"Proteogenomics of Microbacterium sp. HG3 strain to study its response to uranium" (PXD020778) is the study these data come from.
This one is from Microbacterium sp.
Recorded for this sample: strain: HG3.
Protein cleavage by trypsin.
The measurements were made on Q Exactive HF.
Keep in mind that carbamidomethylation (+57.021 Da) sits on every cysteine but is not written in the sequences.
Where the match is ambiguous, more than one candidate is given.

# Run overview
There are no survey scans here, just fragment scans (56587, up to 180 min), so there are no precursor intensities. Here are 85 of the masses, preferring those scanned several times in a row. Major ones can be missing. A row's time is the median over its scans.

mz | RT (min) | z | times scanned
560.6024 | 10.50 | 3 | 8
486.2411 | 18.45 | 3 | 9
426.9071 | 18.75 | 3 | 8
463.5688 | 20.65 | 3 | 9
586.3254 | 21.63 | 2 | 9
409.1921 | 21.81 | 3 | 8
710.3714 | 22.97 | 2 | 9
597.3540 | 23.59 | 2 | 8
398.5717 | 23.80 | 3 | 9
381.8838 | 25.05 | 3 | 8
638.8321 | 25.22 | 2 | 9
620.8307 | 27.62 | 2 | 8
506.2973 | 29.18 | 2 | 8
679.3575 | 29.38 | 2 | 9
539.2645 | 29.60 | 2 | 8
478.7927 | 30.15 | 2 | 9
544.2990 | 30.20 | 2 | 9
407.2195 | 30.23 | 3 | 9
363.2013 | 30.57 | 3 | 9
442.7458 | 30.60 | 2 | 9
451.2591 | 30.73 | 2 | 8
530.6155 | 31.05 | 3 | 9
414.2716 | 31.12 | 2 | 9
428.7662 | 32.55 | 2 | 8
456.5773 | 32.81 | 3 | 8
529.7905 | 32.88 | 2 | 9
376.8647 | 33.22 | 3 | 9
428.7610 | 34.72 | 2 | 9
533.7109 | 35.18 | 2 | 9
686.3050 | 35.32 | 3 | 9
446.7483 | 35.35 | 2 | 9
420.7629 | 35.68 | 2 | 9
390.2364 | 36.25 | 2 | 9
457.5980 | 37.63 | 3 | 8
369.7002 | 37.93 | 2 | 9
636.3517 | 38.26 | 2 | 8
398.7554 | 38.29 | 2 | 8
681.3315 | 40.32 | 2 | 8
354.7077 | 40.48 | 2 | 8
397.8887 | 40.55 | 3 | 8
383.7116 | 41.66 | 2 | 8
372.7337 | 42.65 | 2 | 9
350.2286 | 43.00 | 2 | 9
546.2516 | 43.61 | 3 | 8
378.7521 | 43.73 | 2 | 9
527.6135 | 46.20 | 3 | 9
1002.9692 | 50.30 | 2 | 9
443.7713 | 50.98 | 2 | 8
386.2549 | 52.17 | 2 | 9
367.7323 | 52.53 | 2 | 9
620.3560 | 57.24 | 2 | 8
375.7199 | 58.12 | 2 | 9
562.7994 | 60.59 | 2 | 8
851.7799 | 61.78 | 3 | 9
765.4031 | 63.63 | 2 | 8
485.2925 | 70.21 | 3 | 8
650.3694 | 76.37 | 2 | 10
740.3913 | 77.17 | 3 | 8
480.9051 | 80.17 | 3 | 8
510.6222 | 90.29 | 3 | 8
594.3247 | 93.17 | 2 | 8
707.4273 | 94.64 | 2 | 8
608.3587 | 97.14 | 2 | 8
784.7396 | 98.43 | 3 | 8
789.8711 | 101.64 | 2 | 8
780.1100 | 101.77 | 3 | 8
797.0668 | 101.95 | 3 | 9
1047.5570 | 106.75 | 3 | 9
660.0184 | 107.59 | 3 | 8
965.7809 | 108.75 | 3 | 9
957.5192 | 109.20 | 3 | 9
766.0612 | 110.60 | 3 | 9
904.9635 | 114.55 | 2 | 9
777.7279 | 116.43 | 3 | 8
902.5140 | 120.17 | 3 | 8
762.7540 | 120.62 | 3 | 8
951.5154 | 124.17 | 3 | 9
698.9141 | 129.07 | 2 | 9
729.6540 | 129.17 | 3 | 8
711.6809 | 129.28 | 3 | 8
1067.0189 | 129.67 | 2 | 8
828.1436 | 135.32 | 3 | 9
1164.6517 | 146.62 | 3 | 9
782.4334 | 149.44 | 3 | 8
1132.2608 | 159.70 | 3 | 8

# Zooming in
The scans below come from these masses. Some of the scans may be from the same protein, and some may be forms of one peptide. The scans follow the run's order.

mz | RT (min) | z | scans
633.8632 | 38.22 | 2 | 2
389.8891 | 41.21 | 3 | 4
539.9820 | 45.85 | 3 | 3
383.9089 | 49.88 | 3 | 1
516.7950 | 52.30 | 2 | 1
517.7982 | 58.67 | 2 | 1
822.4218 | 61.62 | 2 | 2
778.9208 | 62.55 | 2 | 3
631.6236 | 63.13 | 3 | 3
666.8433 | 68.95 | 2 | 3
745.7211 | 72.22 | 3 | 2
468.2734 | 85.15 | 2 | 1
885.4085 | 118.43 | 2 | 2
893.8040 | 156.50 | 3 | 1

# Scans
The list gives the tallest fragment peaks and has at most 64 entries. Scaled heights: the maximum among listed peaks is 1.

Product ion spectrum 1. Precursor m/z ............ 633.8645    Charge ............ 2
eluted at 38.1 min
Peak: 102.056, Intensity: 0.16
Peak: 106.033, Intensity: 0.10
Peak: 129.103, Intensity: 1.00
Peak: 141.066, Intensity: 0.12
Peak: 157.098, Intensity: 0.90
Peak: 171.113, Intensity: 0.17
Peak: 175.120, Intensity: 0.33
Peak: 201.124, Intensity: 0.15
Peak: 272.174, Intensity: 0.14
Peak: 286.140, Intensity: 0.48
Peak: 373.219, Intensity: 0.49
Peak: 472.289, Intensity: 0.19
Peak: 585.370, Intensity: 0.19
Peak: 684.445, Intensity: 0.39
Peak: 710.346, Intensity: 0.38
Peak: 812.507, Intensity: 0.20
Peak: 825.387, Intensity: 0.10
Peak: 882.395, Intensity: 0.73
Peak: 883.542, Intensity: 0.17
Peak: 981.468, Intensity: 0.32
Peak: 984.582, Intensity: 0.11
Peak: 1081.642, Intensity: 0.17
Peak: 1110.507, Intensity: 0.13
Sequence: ANPTAQVLVPTR (0.99)
Explained peaks: y1+ (175.12); y3+ (373.22); y4+ (472.29); y5+ (585.37); y6+ (684.45); y7+ (812.51); y8+ (883.54); y9+ (984.58); y10+ (1081.64)
Likely also present: GVEVGDGFETTR (2+, m/z 633.80): b2+ (157.10); b3+ (286.14); y6+ (710.35); y8+ (882.40); y9+ (981.47); y10+ (1110.51)

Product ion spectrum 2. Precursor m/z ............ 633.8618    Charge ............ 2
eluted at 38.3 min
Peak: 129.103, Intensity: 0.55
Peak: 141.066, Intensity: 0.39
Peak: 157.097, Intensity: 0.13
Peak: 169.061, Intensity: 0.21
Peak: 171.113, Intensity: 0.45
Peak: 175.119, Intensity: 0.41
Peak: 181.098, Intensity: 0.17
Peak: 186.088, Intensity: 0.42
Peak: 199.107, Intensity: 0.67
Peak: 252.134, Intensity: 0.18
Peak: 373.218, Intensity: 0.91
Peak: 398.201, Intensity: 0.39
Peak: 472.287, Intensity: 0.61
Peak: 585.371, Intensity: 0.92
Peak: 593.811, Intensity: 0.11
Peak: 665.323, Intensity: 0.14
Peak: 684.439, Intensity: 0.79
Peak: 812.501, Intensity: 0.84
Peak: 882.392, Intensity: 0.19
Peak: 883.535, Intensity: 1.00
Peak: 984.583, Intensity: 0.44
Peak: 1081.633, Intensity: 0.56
The same precursor as scan 1 and at about the same time. The peaks in common include that scan's y3+, y4+, y5+, y6+, y7+, y8+, y9+ and y10+.
Sequence: ANPTAQVLVPTR (0.99)
Explained peaks: b2-NH3+ (169.06); internal PT-CO (171.11); y1+ (175.12); internal PT-H2O (181.10); b2+ (186.09); internal PT (199.11); y3+ (373.22); internal PTAQ (398.20); y4+ (472.29); y5+ (585.37); b7-NH3+ (665.32); y6+ (684.44); y7+ (812.50); y8+ (883.54); y9+ (984.58); y10+ (1081.63)

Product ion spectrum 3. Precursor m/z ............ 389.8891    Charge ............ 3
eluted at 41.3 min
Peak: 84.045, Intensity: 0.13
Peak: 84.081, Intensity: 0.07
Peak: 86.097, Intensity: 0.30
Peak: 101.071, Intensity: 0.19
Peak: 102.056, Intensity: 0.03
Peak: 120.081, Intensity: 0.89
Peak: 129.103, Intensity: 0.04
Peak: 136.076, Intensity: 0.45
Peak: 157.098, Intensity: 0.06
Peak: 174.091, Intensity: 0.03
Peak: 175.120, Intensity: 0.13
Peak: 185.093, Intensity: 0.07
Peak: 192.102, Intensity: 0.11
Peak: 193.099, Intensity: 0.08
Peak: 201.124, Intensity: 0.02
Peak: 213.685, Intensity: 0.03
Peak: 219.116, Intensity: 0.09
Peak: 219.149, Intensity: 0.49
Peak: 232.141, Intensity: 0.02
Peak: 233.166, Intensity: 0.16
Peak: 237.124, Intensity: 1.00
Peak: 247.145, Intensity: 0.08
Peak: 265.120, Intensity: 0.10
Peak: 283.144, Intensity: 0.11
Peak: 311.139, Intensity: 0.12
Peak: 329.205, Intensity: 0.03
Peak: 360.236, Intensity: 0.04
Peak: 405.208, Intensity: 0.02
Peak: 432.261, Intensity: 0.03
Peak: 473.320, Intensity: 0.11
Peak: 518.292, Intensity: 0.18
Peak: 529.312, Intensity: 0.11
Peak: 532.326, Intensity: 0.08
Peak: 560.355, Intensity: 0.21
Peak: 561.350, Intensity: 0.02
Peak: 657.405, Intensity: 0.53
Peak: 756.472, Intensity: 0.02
Sequence: TYFVPSLGRK (0.99)
Source protein: 50S ribosomal protein L28 (rpmB, A0ACD4B566, Microbacterium maritypicum)
Explained peaks: immonium K-NH3 (84.08); immonium L/I (86.10); immonium F (120.08); y1-H2O+ (129.10); immonium Y (136.08); internal PS-CO (157.10); internal PS (185.09); internal SL (201.12); internal FV-CO (219.15); a2+ (237.12); internal FV (247.15); b2+ (265.12); internal YF-CO (283.14); internal YF (311.14); y6++ (329.21); y3+ (360.24); y4+ (473.32); y5+ (560.36); y6+ (657.41); y7+ (756.47)

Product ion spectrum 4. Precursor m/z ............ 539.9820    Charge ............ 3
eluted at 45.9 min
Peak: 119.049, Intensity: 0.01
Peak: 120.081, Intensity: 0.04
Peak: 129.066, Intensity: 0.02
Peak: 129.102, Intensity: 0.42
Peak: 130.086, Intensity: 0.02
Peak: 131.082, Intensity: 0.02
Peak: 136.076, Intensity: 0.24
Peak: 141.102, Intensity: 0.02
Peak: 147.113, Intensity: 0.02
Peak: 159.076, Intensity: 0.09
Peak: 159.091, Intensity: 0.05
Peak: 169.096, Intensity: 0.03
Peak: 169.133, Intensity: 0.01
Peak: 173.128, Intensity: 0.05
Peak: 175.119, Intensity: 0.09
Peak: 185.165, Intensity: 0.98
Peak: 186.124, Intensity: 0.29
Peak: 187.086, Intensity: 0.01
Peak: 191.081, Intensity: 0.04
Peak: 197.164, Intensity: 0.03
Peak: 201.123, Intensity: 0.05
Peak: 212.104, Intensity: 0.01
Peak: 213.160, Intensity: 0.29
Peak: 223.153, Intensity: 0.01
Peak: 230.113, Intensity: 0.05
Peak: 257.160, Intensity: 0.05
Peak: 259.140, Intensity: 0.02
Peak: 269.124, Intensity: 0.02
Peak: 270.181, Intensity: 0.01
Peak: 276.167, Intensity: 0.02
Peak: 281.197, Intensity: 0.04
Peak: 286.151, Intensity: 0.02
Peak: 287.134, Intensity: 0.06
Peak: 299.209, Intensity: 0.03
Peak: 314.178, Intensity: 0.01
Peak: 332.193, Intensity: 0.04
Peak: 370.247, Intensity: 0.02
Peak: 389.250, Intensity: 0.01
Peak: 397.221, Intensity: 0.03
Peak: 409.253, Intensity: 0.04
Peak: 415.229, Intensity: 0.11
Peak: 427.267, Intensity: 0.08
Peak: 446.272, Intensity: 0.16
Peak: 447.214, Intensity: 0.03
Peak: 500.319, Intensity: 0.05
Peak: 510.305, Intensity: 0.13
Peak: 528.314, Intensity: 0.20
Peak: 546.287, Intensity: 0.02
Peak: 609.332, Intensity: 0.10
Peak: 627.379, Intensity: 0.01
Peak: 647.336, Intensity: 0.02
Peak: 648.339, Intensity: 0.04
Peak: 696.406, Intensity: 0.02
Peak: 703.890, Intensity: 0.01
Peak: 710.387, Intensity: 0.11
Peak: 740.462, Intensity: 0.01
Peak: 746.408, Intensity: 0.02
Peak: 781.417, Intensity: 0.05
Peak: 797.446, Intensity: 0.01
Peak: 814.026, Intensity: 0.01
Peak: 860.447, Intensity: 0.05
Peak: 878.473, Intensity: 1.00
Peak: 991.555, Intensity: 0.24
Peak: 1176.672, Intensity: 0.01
Sequence: LVTGAGKLPATYGLTR (0.99)
Explained peaks: internal GA (129.07); internal TG-CO (131.08); immonium Y (136.08); internal PA-CO (141.10); internal TG (159.08); internal PA (169.10); internal VT-CO (173.13); y1+ (175.12); a2+ (185.17); y3-H2O++ (186.12); internal VT (201.12); internal TGA-H2O (212.10); b2+ (213.16); internal TGA (230.11); internal AGK (257.16); y2-NH3+ (259.14); y2+ (276.17); internal TGAG (287.13); internal GKL (299.21); internal AGKL (370.25); y3+ (389.25); y4+ (446.27); y5+ (609.33); b7+ (627.38); y6+ (710.39); b8+ (740.46); y7+ (781.42); y8+ (878.47); y9+ (991.56); y11+ (1176.67)

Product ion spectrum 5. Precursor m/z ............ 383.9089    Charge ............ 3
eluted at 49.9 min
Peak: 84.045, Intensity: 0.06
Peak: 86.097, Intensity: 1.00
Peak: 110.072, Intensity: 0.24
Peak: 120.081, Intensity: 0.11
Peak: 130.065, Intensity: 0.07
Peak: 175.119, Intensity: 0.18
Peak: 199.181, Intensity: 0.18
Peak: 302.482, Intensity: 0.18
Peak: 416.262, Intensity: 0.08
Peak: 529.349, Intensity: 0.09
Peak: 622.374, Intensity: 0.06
Sequence: ILGTVHIALGR (0.90)
Explained peaks: immonium L/I (86.10); immonium H (110.07); y1+ (175.12); a2+ (199.18); y4+ (416.26); y5+ (529.35)

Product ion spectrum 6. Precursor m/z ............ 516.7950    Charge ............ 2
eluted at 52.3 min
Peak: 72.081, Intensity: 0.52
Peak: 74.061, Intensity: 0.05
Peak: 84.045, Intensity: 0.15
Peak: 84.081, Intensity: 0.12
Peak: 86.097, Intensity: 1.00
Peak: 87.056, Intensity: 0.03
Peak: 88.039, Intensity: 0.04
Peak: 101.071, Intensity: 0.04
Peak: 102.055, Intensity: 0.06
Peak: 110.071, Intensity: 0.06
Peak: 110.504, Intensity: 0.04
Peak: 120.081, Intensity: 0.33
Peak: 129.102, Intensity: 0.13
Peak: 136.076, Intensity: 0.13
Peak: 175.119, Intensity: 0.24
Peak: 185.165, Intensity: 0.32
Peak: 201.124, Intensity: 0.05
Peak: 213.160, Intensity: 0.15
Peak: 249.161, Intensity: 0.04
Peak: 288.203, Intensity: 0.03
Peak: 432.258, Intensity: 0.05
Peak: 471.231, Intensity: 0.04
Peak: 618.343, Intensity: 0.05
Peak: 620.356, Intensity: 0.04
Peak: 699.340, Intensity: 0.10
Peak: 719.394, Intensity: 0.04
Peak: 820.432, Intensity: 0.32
Sequence: IVTTWGLSR (0.99)
Source protein: PHP domain-containing protein (F6W70_10175, A0AAD3X626, Microbacterium maritypicum)
Explained peaks: immonium V (72.08); immonium T (74.06); immonium L/I (86.10); y1+ (175.12); a2+ (185.17); internal VT (201.12); b2+ (213.16); y4+ (432.26); y5+ (618.34); y6+ (719.39); y7+ (820.43)

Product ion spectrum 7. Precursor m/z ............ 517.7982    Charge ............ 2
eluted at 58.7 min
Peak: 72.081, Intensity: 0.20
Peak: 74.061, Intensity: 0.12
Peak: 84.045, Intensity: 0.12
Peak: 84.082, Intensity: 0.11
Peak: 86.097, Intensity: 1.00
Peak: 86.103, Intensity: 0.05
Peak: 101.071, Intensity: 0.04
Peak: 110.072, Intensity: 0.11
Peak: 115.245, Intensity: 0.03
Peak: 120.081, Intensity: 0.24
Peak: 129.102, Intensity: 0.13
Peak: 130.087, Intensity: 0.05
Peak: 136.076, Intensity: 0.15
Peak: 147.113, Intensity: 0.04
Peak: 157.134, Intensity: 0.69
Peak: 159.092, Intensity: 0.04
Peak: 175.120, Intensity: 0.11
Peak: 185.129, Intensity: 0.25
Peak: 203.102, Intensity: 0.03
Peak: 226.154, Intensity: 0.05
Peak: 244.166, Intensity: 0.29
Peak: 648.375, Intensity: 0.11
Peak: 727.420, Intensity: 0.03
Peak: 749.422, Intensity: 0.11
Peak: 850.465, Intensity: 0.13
Sequence: ALTTGFSLPK (0.99)
Source protein: Cation:dicarboxylase symporter family transporter (PWF71_09665, A0AAJ5SL49, Microbacterium maritypicum)
Explained peaks: immonium T (74.06); immonium K-NH3 (84.08); immonium L/I (86.10); immonium F (120.08); y1-H2O+ (129.10); y1-NH3+ (130.09); y1+ (147.11); a2+ (157.13); b2+ (185.13); internal TT (203.10); y2-H2O+ (226.15); y2+ (244.17); y6+ (648.38); y7+ (749.42); y8+ (850.47)

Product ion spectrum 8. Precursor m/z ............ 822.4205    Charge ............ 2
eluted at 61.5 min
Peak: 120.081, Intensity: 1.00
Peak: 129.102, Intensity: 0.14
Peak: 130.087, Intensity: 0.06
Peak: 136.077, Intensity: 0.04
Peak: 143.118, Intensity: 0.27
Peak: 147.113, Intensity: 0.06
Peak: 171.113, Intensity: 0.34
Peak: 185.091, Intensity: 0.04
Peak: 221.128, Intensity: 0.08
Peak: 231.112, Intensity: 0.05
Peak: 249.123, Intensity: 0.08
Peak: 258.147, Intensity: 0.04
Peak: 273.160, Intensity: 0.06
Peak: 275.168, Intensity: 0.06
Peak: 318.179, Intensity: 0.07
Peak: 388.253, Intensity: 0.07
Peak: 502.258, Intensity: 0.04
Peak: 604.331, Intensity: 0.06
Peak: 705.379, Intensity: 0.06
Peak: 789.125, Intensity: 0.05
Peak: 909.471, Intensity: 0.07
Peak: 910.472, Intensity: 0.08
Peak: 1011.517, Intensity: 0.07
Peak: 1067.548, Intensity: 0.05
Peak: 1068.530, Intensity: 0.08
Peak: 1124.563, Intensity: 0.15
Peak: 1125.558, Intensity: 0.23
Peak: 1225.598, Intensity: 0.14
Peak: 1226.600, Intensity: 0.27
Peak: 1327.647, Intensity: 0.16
Sequence: VAFTTGGTGFTTDLQK (0.99)
Explained peaks: immonium F (120.08); y1-H2O+ (129.10); y1-NH3+ (130.09); a2+ (143.12); y1+ (147.11); b2+ (171.11); internal FT-CO (221.13); internal FT-H2O (231.11); internal FT (249.12); y2-NH3+ (258.15); y2+ (275.17); b3+ (318.18); y3+ (388.25); b5-H2O+ (502.26); y5+ (604.33); y6+ (705.38); y8+ (909.47); y8+ isotope (910.47); y10+ (1067.55); y11+ (1124.56); y12+ (1225.60)

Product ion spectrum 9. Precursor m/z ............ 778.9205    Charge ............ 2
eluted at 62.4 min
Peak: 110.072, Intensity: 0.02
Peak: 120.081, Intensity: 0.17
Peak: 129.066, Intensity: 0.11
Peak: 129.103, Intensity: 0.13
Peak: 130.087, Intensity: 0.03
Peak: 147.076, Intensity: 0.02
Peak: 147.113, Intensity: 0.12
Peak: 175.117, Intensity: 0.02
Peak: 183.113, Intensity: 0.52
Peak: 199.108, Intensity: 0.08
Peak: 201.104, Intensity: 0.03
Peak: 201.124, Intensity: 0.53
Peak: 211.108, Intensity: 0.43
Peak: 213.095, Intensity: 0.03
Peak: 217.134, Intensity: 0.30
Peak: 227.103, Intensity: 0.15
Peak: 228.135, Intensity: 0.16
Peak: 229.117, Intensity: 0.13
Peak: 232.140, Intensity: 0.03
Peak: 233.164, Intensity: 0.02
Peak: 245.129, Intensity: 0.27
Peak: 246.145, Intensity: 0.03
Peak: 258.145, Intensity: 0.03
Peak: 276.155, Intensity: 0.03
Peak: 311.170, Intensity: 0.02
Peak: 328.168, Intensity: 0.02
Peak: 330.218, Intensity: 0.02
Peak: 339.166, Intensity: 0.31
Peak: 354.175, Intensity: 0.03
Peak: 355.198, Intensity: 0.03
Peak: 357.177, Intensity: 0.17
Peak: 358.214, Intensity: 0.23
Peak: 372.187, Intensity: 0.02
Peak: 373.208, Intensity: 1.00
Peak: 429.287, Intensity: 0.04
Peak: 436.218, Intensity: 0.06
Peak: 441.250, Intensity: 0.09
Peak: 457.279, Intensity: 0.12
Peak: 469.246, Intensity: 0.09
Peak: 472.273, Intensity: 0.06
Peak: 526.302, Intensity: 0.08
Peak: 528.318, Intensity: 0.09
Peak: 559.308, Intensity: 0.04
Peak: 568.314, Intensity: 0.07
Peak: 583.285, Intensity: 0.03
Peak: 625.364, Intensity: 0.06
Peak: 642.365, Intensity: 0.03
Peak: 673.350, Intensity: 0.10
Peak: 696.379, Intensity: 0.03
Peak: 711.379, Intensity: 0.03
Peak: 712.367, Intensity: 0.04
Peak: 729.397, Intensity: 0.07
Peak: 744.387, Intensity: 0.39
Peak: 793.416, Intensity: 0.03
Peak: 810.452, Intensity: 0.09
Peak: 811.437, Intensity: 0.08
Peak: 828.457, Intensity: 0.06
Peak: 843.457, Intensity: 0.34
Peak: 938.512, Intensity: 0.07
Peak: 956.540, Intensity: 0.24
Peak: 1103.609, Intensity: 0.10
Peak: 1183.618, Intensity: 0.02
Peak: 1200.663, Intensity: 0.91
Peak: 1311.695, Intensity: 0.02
Sequence: EVQPFLVANSVPEK (0.99)
Explained peaks: immonium F (120.08); y1-H2O+ (129.10); y1-NH3+ (130.09); y1+ (147.11); internal PE-CO (199.11); a2+ (201.12); b2-H2O+ (211.11); internal PF-CO (217.13); internal PE (227.10); internal VQ (228.14); b2+ (229.12); internal PF (245.13); y2-H2O+ (258.15); y2+ (276.16); b3-H2O+ (339.17); y3-H2O+ (355.20); b3+ (357.18); internal PFL (358.21); internal VANS (372.19); y3+ (373.21); b4-H2O+ (436.22); internal PFLV (457.28); y4+ (472.27); internal PFLVA (528.32); y5+ (559.31); b5-H2O+ (583.29); internal PFLVAN (642.37); y6+ (673.35); y7+ (744.39); y8+ (843.46); y9+ (956.54); y10+ (1103.61); y11+ (1200.66); y12-NH3+ (1311.70)

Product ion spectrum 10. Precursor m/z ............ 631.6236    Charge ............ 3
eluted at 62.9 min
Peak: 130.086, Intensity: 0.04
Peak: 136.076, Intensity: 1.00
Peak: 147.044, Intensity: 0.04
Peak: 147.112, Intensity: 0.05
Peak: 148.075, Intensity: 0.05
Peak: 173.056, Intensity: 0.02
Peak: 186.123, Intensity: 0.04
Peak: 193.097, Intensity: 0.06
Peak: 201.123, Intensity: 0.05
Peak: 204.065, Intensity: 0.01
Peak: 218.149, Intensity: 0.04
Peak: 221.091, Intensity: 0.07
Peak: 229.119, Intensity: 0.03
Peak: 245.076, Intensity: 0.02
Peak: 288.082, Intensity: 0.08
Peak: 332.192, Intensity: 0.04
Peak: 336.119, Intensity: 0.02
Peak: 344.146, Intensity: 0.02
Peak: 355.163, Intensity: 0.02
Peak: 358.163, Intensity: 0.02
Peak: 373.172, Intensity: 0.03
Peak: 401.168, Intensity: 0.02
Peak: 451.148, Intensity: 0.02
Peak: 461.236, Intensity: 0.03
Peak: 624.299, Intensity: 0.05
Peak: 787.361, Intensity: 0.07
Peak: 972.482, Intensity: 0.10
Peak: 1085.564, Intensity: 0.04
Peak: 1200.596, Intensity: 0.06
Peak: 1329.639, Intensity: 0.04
Sequence: YGDDIEDLGKYYENAK (0.99)
Explained peaks: y1-NH3+ (130.09); immonium Y (136.08); y1+ (147.11); internal GD (173.06); internal GK (186.12); a2+ (193.10); y2-NH3+ (201.12); y2+ (218.15); b2+ (221.09); internal DI (229.12); internal ED (245.08); internal GDD (288.08); y3+ (332.19); b3+ (336.12); internal DDI (344.15); internal DIE (358.16); internal GDDI (401.17); b4+ (451.15); y4+ (461.24); y5+ (624.30); y6+ (787.36); y8+ (972.48); y9+ (1085.56); y10+ (1200.60); y11+ (1329.64)

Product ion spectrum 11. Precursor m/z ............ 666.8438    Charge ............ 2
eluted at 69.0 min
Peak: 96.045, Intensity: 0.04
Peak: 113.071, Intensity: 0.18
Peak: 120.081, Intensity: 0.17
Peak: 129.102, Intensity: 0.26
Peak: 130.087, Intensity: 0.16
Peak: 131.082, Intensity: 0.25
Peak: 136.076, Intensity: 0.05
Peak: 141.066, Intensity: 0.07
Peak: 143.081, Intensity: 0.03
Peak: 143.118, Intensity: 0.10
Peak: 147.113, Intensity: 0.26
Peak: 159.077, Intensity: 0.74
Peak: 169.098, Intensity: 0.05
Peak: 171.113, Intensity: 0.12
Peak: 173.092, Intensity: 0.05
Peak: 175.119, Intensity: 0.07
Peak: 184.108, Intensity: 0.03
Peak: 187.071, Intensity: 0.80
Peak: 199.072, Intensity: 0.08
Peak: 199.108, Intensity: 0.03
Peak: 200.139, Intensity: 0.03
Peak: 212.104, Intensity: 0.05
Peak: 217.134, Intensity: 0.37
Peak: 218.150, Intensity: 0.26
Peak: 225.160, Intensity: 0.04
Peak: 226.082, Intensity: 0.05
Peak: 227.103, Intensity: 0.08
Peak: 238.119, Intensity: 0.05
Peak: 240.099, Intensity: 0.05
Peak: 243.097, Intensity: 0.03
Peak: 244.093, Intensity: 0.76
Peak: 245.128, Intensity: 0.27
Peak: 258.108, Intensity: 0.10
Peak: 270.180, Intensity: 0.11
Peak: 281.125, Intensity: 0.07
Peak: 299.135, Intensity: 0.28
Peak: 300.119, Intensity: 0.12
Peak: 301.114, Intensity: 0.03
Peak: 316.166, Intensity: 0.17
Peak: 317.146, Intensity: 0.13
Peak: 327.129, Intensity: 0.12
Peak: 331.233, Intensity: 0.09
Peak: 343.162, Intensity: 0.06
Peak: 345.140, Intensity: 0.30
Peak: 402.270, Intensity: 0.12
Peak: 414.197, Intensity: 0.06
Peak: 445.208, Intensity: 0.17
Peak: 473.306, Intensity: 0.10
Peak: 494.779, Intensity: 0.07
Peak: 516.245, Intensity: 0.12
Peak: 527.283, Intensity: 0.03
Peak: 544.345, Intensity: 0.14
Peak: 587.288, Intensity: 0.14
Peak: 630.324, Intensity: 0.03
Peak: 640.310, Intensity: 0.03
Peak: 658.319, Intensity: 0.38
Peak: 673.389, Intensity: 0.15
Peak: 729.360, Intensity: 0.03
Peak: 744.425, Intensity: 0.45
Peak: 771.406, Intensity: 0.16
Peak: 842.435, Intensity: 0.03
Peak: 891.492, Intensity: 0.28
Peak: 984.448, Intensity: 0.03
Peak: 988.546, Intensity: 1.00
Sequence: DAGTPFAEAAAIAK (0.99)
Explained peaks: immonium F (120.08); y1-H2O+ (129.10); y1-NH3+ (130.09); internal AA (143.08); y1+ (147.11); a2+ (159.08); internal TP-CO (171.11); b2+ (187.07); internal TP (199.11); y2-H2O+ (200.14); internal PF-CO (217.13); y2+ (218.15); b3-H2O+ (226.08); b3+ (244.09); internal PF (245.13); internal PFA (316.17); a4+ (317.15); b4-H2O+ (327.13); y3+ (331.23); internal AEAA (343.16); b4+ (345.14); y4+ (402.27); internal PFAE (445.21); y5+ (473.31); y10++ (494.78); internal PFAEA (516.25); y6+ (544.35); y7+ (673.39); y8+ (744.43); y9+ (891.49); b11-H2O+ (984.45); y10+ (988.55)

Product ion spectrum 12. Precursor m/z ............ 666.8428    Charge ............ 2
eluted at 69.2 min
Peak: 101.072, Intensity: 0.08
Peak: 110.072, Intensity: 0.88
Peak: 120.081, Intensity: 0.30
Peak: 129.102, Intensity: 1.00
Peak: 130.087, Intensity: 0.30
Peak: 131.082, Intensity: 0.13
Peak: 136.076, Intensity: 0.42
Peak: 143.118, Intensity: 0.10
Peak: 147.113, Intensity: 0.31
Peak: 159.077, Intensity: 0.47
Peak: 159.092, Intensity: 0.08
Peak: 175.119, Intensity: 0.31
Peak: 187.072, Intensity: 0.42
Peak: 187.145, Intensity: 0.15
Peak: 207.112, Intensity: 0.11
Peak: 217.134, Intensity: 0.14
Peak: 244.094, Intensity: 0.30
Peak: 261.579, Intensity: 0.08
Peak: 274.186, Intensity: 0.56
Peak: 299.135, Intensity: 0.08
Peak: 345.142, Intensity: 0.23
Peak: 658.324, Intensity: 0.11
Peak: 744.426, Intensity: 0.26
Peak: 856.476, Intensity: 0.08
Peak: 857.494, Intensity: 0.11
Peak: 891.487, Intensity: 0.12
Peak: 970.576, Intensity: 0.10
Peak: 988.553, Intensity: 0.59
Same precursor as scan 11 and at about the same time. Shared peaks include scan 11's b2+, b3+, b4+, y1+, y8+, y9+ and y10+.
Sequence: DAGTPFAEAAAIAK (0.90)
Explained peaks: immonium F (120.08); y1-H2O+ (129.10); y1-NH3+ (130.09); y1+ (147.11); a2+ (159.08); b2+ (187.07); b3+ (244.09); b4+ (345.14); y8+ (744.43); y9+ (891.49); y10+ (988.55)

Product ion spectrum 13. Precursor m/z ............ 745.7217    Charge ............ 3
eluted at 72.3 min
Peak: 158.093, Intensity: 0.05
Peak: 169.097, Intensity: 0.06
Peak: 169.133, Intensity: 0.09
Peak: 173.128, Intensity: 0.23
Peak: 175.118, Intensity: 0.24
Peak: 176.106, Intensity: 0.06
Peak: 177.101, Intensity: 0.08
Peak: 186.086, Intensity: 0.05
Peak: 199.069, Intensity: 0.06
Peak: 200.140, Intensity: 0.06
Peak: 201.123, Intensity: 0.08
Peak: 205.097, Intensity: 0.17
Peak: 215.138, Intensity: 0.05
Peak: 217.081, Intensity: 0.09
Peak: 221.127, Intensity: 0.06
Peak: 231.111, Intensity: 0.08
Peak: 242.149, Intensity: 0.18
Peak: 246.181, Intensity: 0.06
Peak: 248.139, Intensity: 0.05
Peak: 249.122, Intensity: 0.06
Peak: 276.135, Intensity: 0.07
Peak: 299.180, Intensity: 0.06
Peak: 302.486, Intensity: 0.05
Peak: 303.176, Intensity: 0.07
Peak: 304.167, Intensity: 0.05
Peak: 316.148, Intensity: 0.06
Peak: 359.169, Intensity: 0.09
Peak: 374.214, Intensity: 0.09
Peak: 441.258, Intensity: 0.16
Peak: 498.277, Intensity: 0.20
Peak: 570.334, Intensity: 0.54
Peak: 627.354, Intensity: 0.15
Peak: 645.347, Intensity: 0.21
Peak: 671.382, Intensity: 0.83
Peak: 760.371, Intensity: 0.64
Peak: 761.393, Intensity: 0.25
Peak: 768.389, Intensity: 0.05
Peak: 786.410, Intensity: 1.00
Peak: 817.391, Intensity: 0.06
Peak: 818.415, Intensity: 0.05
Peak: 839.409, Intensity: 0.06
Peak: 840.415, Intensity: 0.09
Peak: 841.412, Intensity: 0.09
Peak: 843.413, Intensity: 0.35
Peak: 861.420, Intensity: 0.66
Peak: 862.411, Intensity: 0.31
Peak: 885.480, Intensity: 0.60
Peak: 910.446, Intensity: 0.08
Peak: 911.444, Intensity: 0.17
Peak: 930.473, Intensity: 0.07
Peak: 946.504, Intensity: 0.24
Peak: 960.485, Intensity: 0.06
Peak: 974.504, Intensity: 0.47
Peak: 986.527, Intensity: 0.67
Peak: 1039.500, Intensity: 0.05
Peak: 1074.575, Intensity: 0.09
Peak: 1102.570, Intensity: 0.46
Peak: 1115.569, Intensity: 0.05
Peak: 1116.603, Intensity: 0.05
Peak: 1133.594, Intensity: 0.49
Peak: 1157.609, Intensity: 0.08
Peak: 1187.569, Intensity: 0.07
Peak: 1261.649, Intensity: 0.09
Sequence: RAAAAGFDTLQFTVDTPVAGAR (0.99)
Explained peaks: y1-NH3+ (158.09); internal TV-CO (173.13); y1+ (175.12); b4-NH3++ (177.10); internal DT-H2O (199.07); internal TV (201.12); internal GF (205.10); internal TL (215.14); internal DT (217.08); internal FT-CO (221.13); internal FT-H2O (231.11); internal LQ (242.15); internal QF-CO (248.14); internal FT (249.12); internal QF (276.14); b3+ (299.18); y3+ (303.18); internal TVD (316.15); y4+ (374.21); b5+ (441.26); b6+ (498.28); y6+ (570.33); b7+ (645.35); y7+ (671.38); b8+ (760.37); y8+ (786.41); b9-H2O+ (843.41); b9+ (861.42); y9+ (885.48); a10+ (946.50); y19-NH3++ (960.49); b10+ (974.50); y10+ (986.53); b11+ (1102.57); y11+ (1133.59); y12+ (1261.65)

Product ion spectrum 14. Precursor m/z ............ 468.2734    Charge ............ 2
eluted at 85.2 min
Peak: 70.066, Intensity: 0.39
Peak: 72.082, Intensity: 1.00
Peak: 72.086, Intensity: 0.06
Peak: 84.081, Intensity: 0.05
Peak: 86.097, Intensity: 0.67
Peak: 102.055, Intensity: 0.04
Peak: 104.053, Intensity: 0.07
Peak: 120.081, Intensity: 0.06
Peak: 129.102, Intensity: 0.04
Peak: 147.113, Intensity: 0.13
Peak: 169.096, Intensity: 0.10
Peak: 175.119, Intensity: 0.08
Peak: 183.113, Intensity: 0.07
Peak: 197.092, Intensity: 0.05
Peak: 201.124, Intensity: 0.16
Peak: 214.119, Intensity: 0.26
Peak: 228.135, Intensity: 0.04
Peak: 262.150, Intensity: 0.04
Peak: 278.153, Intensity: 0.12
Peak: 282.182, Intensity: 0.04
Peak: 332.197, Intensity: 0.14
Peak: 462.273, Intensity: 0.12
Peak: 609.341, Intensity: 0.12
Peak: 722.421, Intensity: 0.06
Sequence: VNIFALMK (0.99)
Source protein: Cation:dicarboxylase symporter family transporter (PWF71_09665, A0AAJ5SL49, Microbacterium maritypicum)
Explained peaks: immonium V (72.08); immonium K-NH3 (84.08); immonium L/I (86.10); immonium M (104.05); immonium F (120.08); y1-H2O+ (129.10); y1+ (147.11); b2-NH3+ (197.09); b2+ (214.12); internal NI (228.14); y2+ (278.15); internal IFA (332.20); y4+ (462.27); y5+ (609.34); y6+ (722.42)

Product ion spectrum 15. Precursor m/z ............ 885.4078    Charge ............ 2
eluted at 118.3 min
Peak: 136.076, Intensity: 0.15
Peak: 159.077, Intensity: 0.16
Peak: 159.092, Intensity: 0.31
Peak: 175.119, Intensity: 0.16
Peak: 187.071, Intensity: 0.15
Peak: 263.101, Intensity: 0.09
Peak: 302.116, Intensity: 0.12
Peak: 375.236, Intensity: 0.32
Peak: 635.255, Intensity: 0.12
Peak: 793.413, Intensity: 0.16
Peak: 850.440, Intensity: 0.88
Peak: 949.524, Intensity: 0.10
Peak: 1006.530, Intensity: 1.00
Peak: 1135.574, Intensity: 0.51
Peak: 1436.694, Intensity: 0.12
Sequence: DAFDWEGVGGFVDSLR (0.99)
Explained peaks: a2+ (159.08); immonium W (159.09); y1+ (175.12); b2+ (187.07); internal FD (263.10); internal DW (302.12); y3+ (375.24); b5+ (635.26); y7+ (793.41); y8+ (850.44); y9+ (949.52); y10+ (1006.53); y11+ (1135.57); y13+ (1436.69)

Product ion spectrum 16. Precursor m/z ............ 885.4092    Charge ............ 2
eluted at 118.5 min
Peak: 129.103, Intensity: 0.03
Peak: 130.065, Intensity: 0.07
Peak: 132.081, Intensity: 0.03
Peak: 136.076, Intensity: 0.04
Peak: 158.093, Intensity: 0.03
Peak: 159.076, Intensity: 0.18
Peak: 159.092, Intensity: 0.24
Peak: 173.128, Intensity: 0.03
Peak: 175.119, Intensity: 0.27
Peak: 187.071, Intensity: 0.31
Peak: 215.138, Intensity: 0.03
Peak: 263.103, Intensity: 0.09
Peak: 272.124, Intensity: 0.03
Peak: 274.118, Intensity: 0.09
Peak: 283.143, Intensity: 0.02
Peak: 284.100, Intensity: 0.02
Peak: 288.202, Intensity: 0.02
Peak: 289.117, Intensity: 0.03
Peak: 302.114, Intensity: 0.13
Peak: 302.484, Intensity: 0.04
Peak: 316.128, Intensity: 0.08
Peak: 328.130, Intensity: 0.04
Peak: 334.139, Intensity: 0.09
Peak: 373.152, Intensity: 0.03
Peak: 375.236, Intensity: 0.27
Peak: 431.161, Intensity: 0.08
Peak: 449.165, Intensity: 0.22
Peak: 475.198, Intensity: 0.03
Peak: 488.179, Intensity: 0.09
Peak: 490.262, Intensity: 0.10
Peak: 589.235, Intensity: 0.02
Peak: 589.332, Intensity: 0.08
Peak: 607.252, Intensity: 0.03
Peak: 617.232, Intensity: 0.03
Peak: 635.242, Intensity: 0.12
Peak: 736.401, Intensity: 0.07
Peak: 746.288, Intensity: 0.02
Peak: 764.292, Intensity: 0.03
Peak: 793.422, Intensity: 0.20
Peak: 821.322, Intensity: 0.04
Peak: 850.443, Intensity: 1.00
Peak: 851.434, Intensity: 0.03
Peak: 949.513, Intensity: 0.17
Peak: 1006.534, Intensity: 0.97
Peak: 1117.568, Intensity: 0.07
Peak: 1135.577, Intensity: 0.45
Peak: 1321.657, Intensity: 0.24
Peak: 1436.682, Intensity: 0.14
The same precursor as scan 15 and at about the same time. Shared peaks include scan 15's y1+, y3+, y7+, y8+, y9+, y10+, y11+ and y13+.
Sequence: DAFDWEGVGGFVDSLR (0.99)
Explained peaks: y1-NH3+ (158.09); a2+ (159.08); immonium W (159.09); y1+ (175.12); b2+ (187.07); internal FD (263.10); internal DW-CO (274.12); y2+ (288.20); internal DW (302.11); b3-H2O+ (316.13); b3+ (334.14); internal WEG (373.15); y3+ (375.24); b4-H2O+ (431.16); b4+ (449.17); internal DWEG (488.18); y4+ (490.26); y5+ (589.33); a5+ (607.25); b5-H2O+ (617.23); b5+ (635.24); y6+ (736.40); b6+ (764.29); y7+ (793.42); y8+ (850.44); y9+ (949.51); y10+ (1006.53); y11-H2O+ (1117.57); y11+ (1135.58); y12+ (1321.66); y13+ (1436.68)

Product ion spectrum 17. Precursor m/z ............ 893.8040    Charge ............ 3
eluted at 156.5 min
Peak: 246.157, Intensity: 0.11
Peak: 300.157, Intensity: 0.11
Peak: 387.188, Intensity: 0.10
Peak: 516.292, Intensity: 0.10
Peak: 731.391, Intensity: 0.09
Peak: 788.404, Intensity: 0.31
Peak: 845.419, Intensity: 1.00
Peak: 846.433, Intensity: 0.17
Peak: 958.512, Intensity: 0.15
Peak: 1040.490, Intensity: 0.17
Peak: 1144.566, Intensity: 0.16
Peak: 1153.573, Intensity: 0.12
Sequence: TGIDPGAVDDVILGVIDAIGGQSGNVAR (0.90)
Explained peaks: y2+ (246.16); internal IDA (300.16); b4+ (387.19); y5+ (516.29); y7+ (731.39); y8+ (788.40); y9+ (845.42); y10+ (958.51); b11+ (1040.49); y12+ (1144.57); b12+ (1153.57)

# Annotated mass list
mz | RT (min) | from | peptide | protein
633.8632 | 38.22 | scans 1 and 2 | ANPTAQVLVPTR | -
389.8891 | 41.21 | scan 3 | TYFVPSLGRK | rpmB
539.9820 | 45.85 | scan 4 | LVTGAGKLPATYGLTR | -
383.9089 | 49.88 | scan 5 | ILGTVHIALGR | -
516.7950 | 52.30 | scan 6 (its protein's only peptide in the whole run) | IVTTWGLSR | PHP domain-containing protein (A0AAD3X626) (rests on one peptide)
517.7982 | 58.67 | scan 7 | ALTTGFSLPK | Cation:dicarboxylase symporter family transporter (A0AAJ5SL49)
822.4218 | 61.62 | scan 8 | VAFTTGGTGFTTDLQK | -
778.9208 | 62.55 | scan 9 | EVQPFLVANSVPEK | -
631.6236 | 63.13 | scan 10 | YGDDIEDLGKYYENAK | -
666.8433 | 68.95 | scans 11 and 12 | DAGTPFAEAAAIAK | -
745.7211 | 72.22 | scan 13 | RAAAAGFDTLQFTVDTPVAGAR | -
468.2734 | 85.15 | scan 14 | VNIFALMK | Cation:dicarboxylase symporter family transporter (A0AAJ5SL49)
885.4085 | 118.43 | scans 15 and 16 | DAFDWEGVGGFVDSLR | -
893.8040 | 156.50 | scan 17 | TGIDPGAVDDVILGVIDAIGGQSGNVAR | -

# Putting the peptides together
- Scans 7 and 14: 2 peptides of Cation:dicarboxylase symporter family transporter (PWF71_09665, A0AAJ5SL49, Microbacterium maritypicum). These scans cover residues 2-11 and 259-266 of its 479 residues.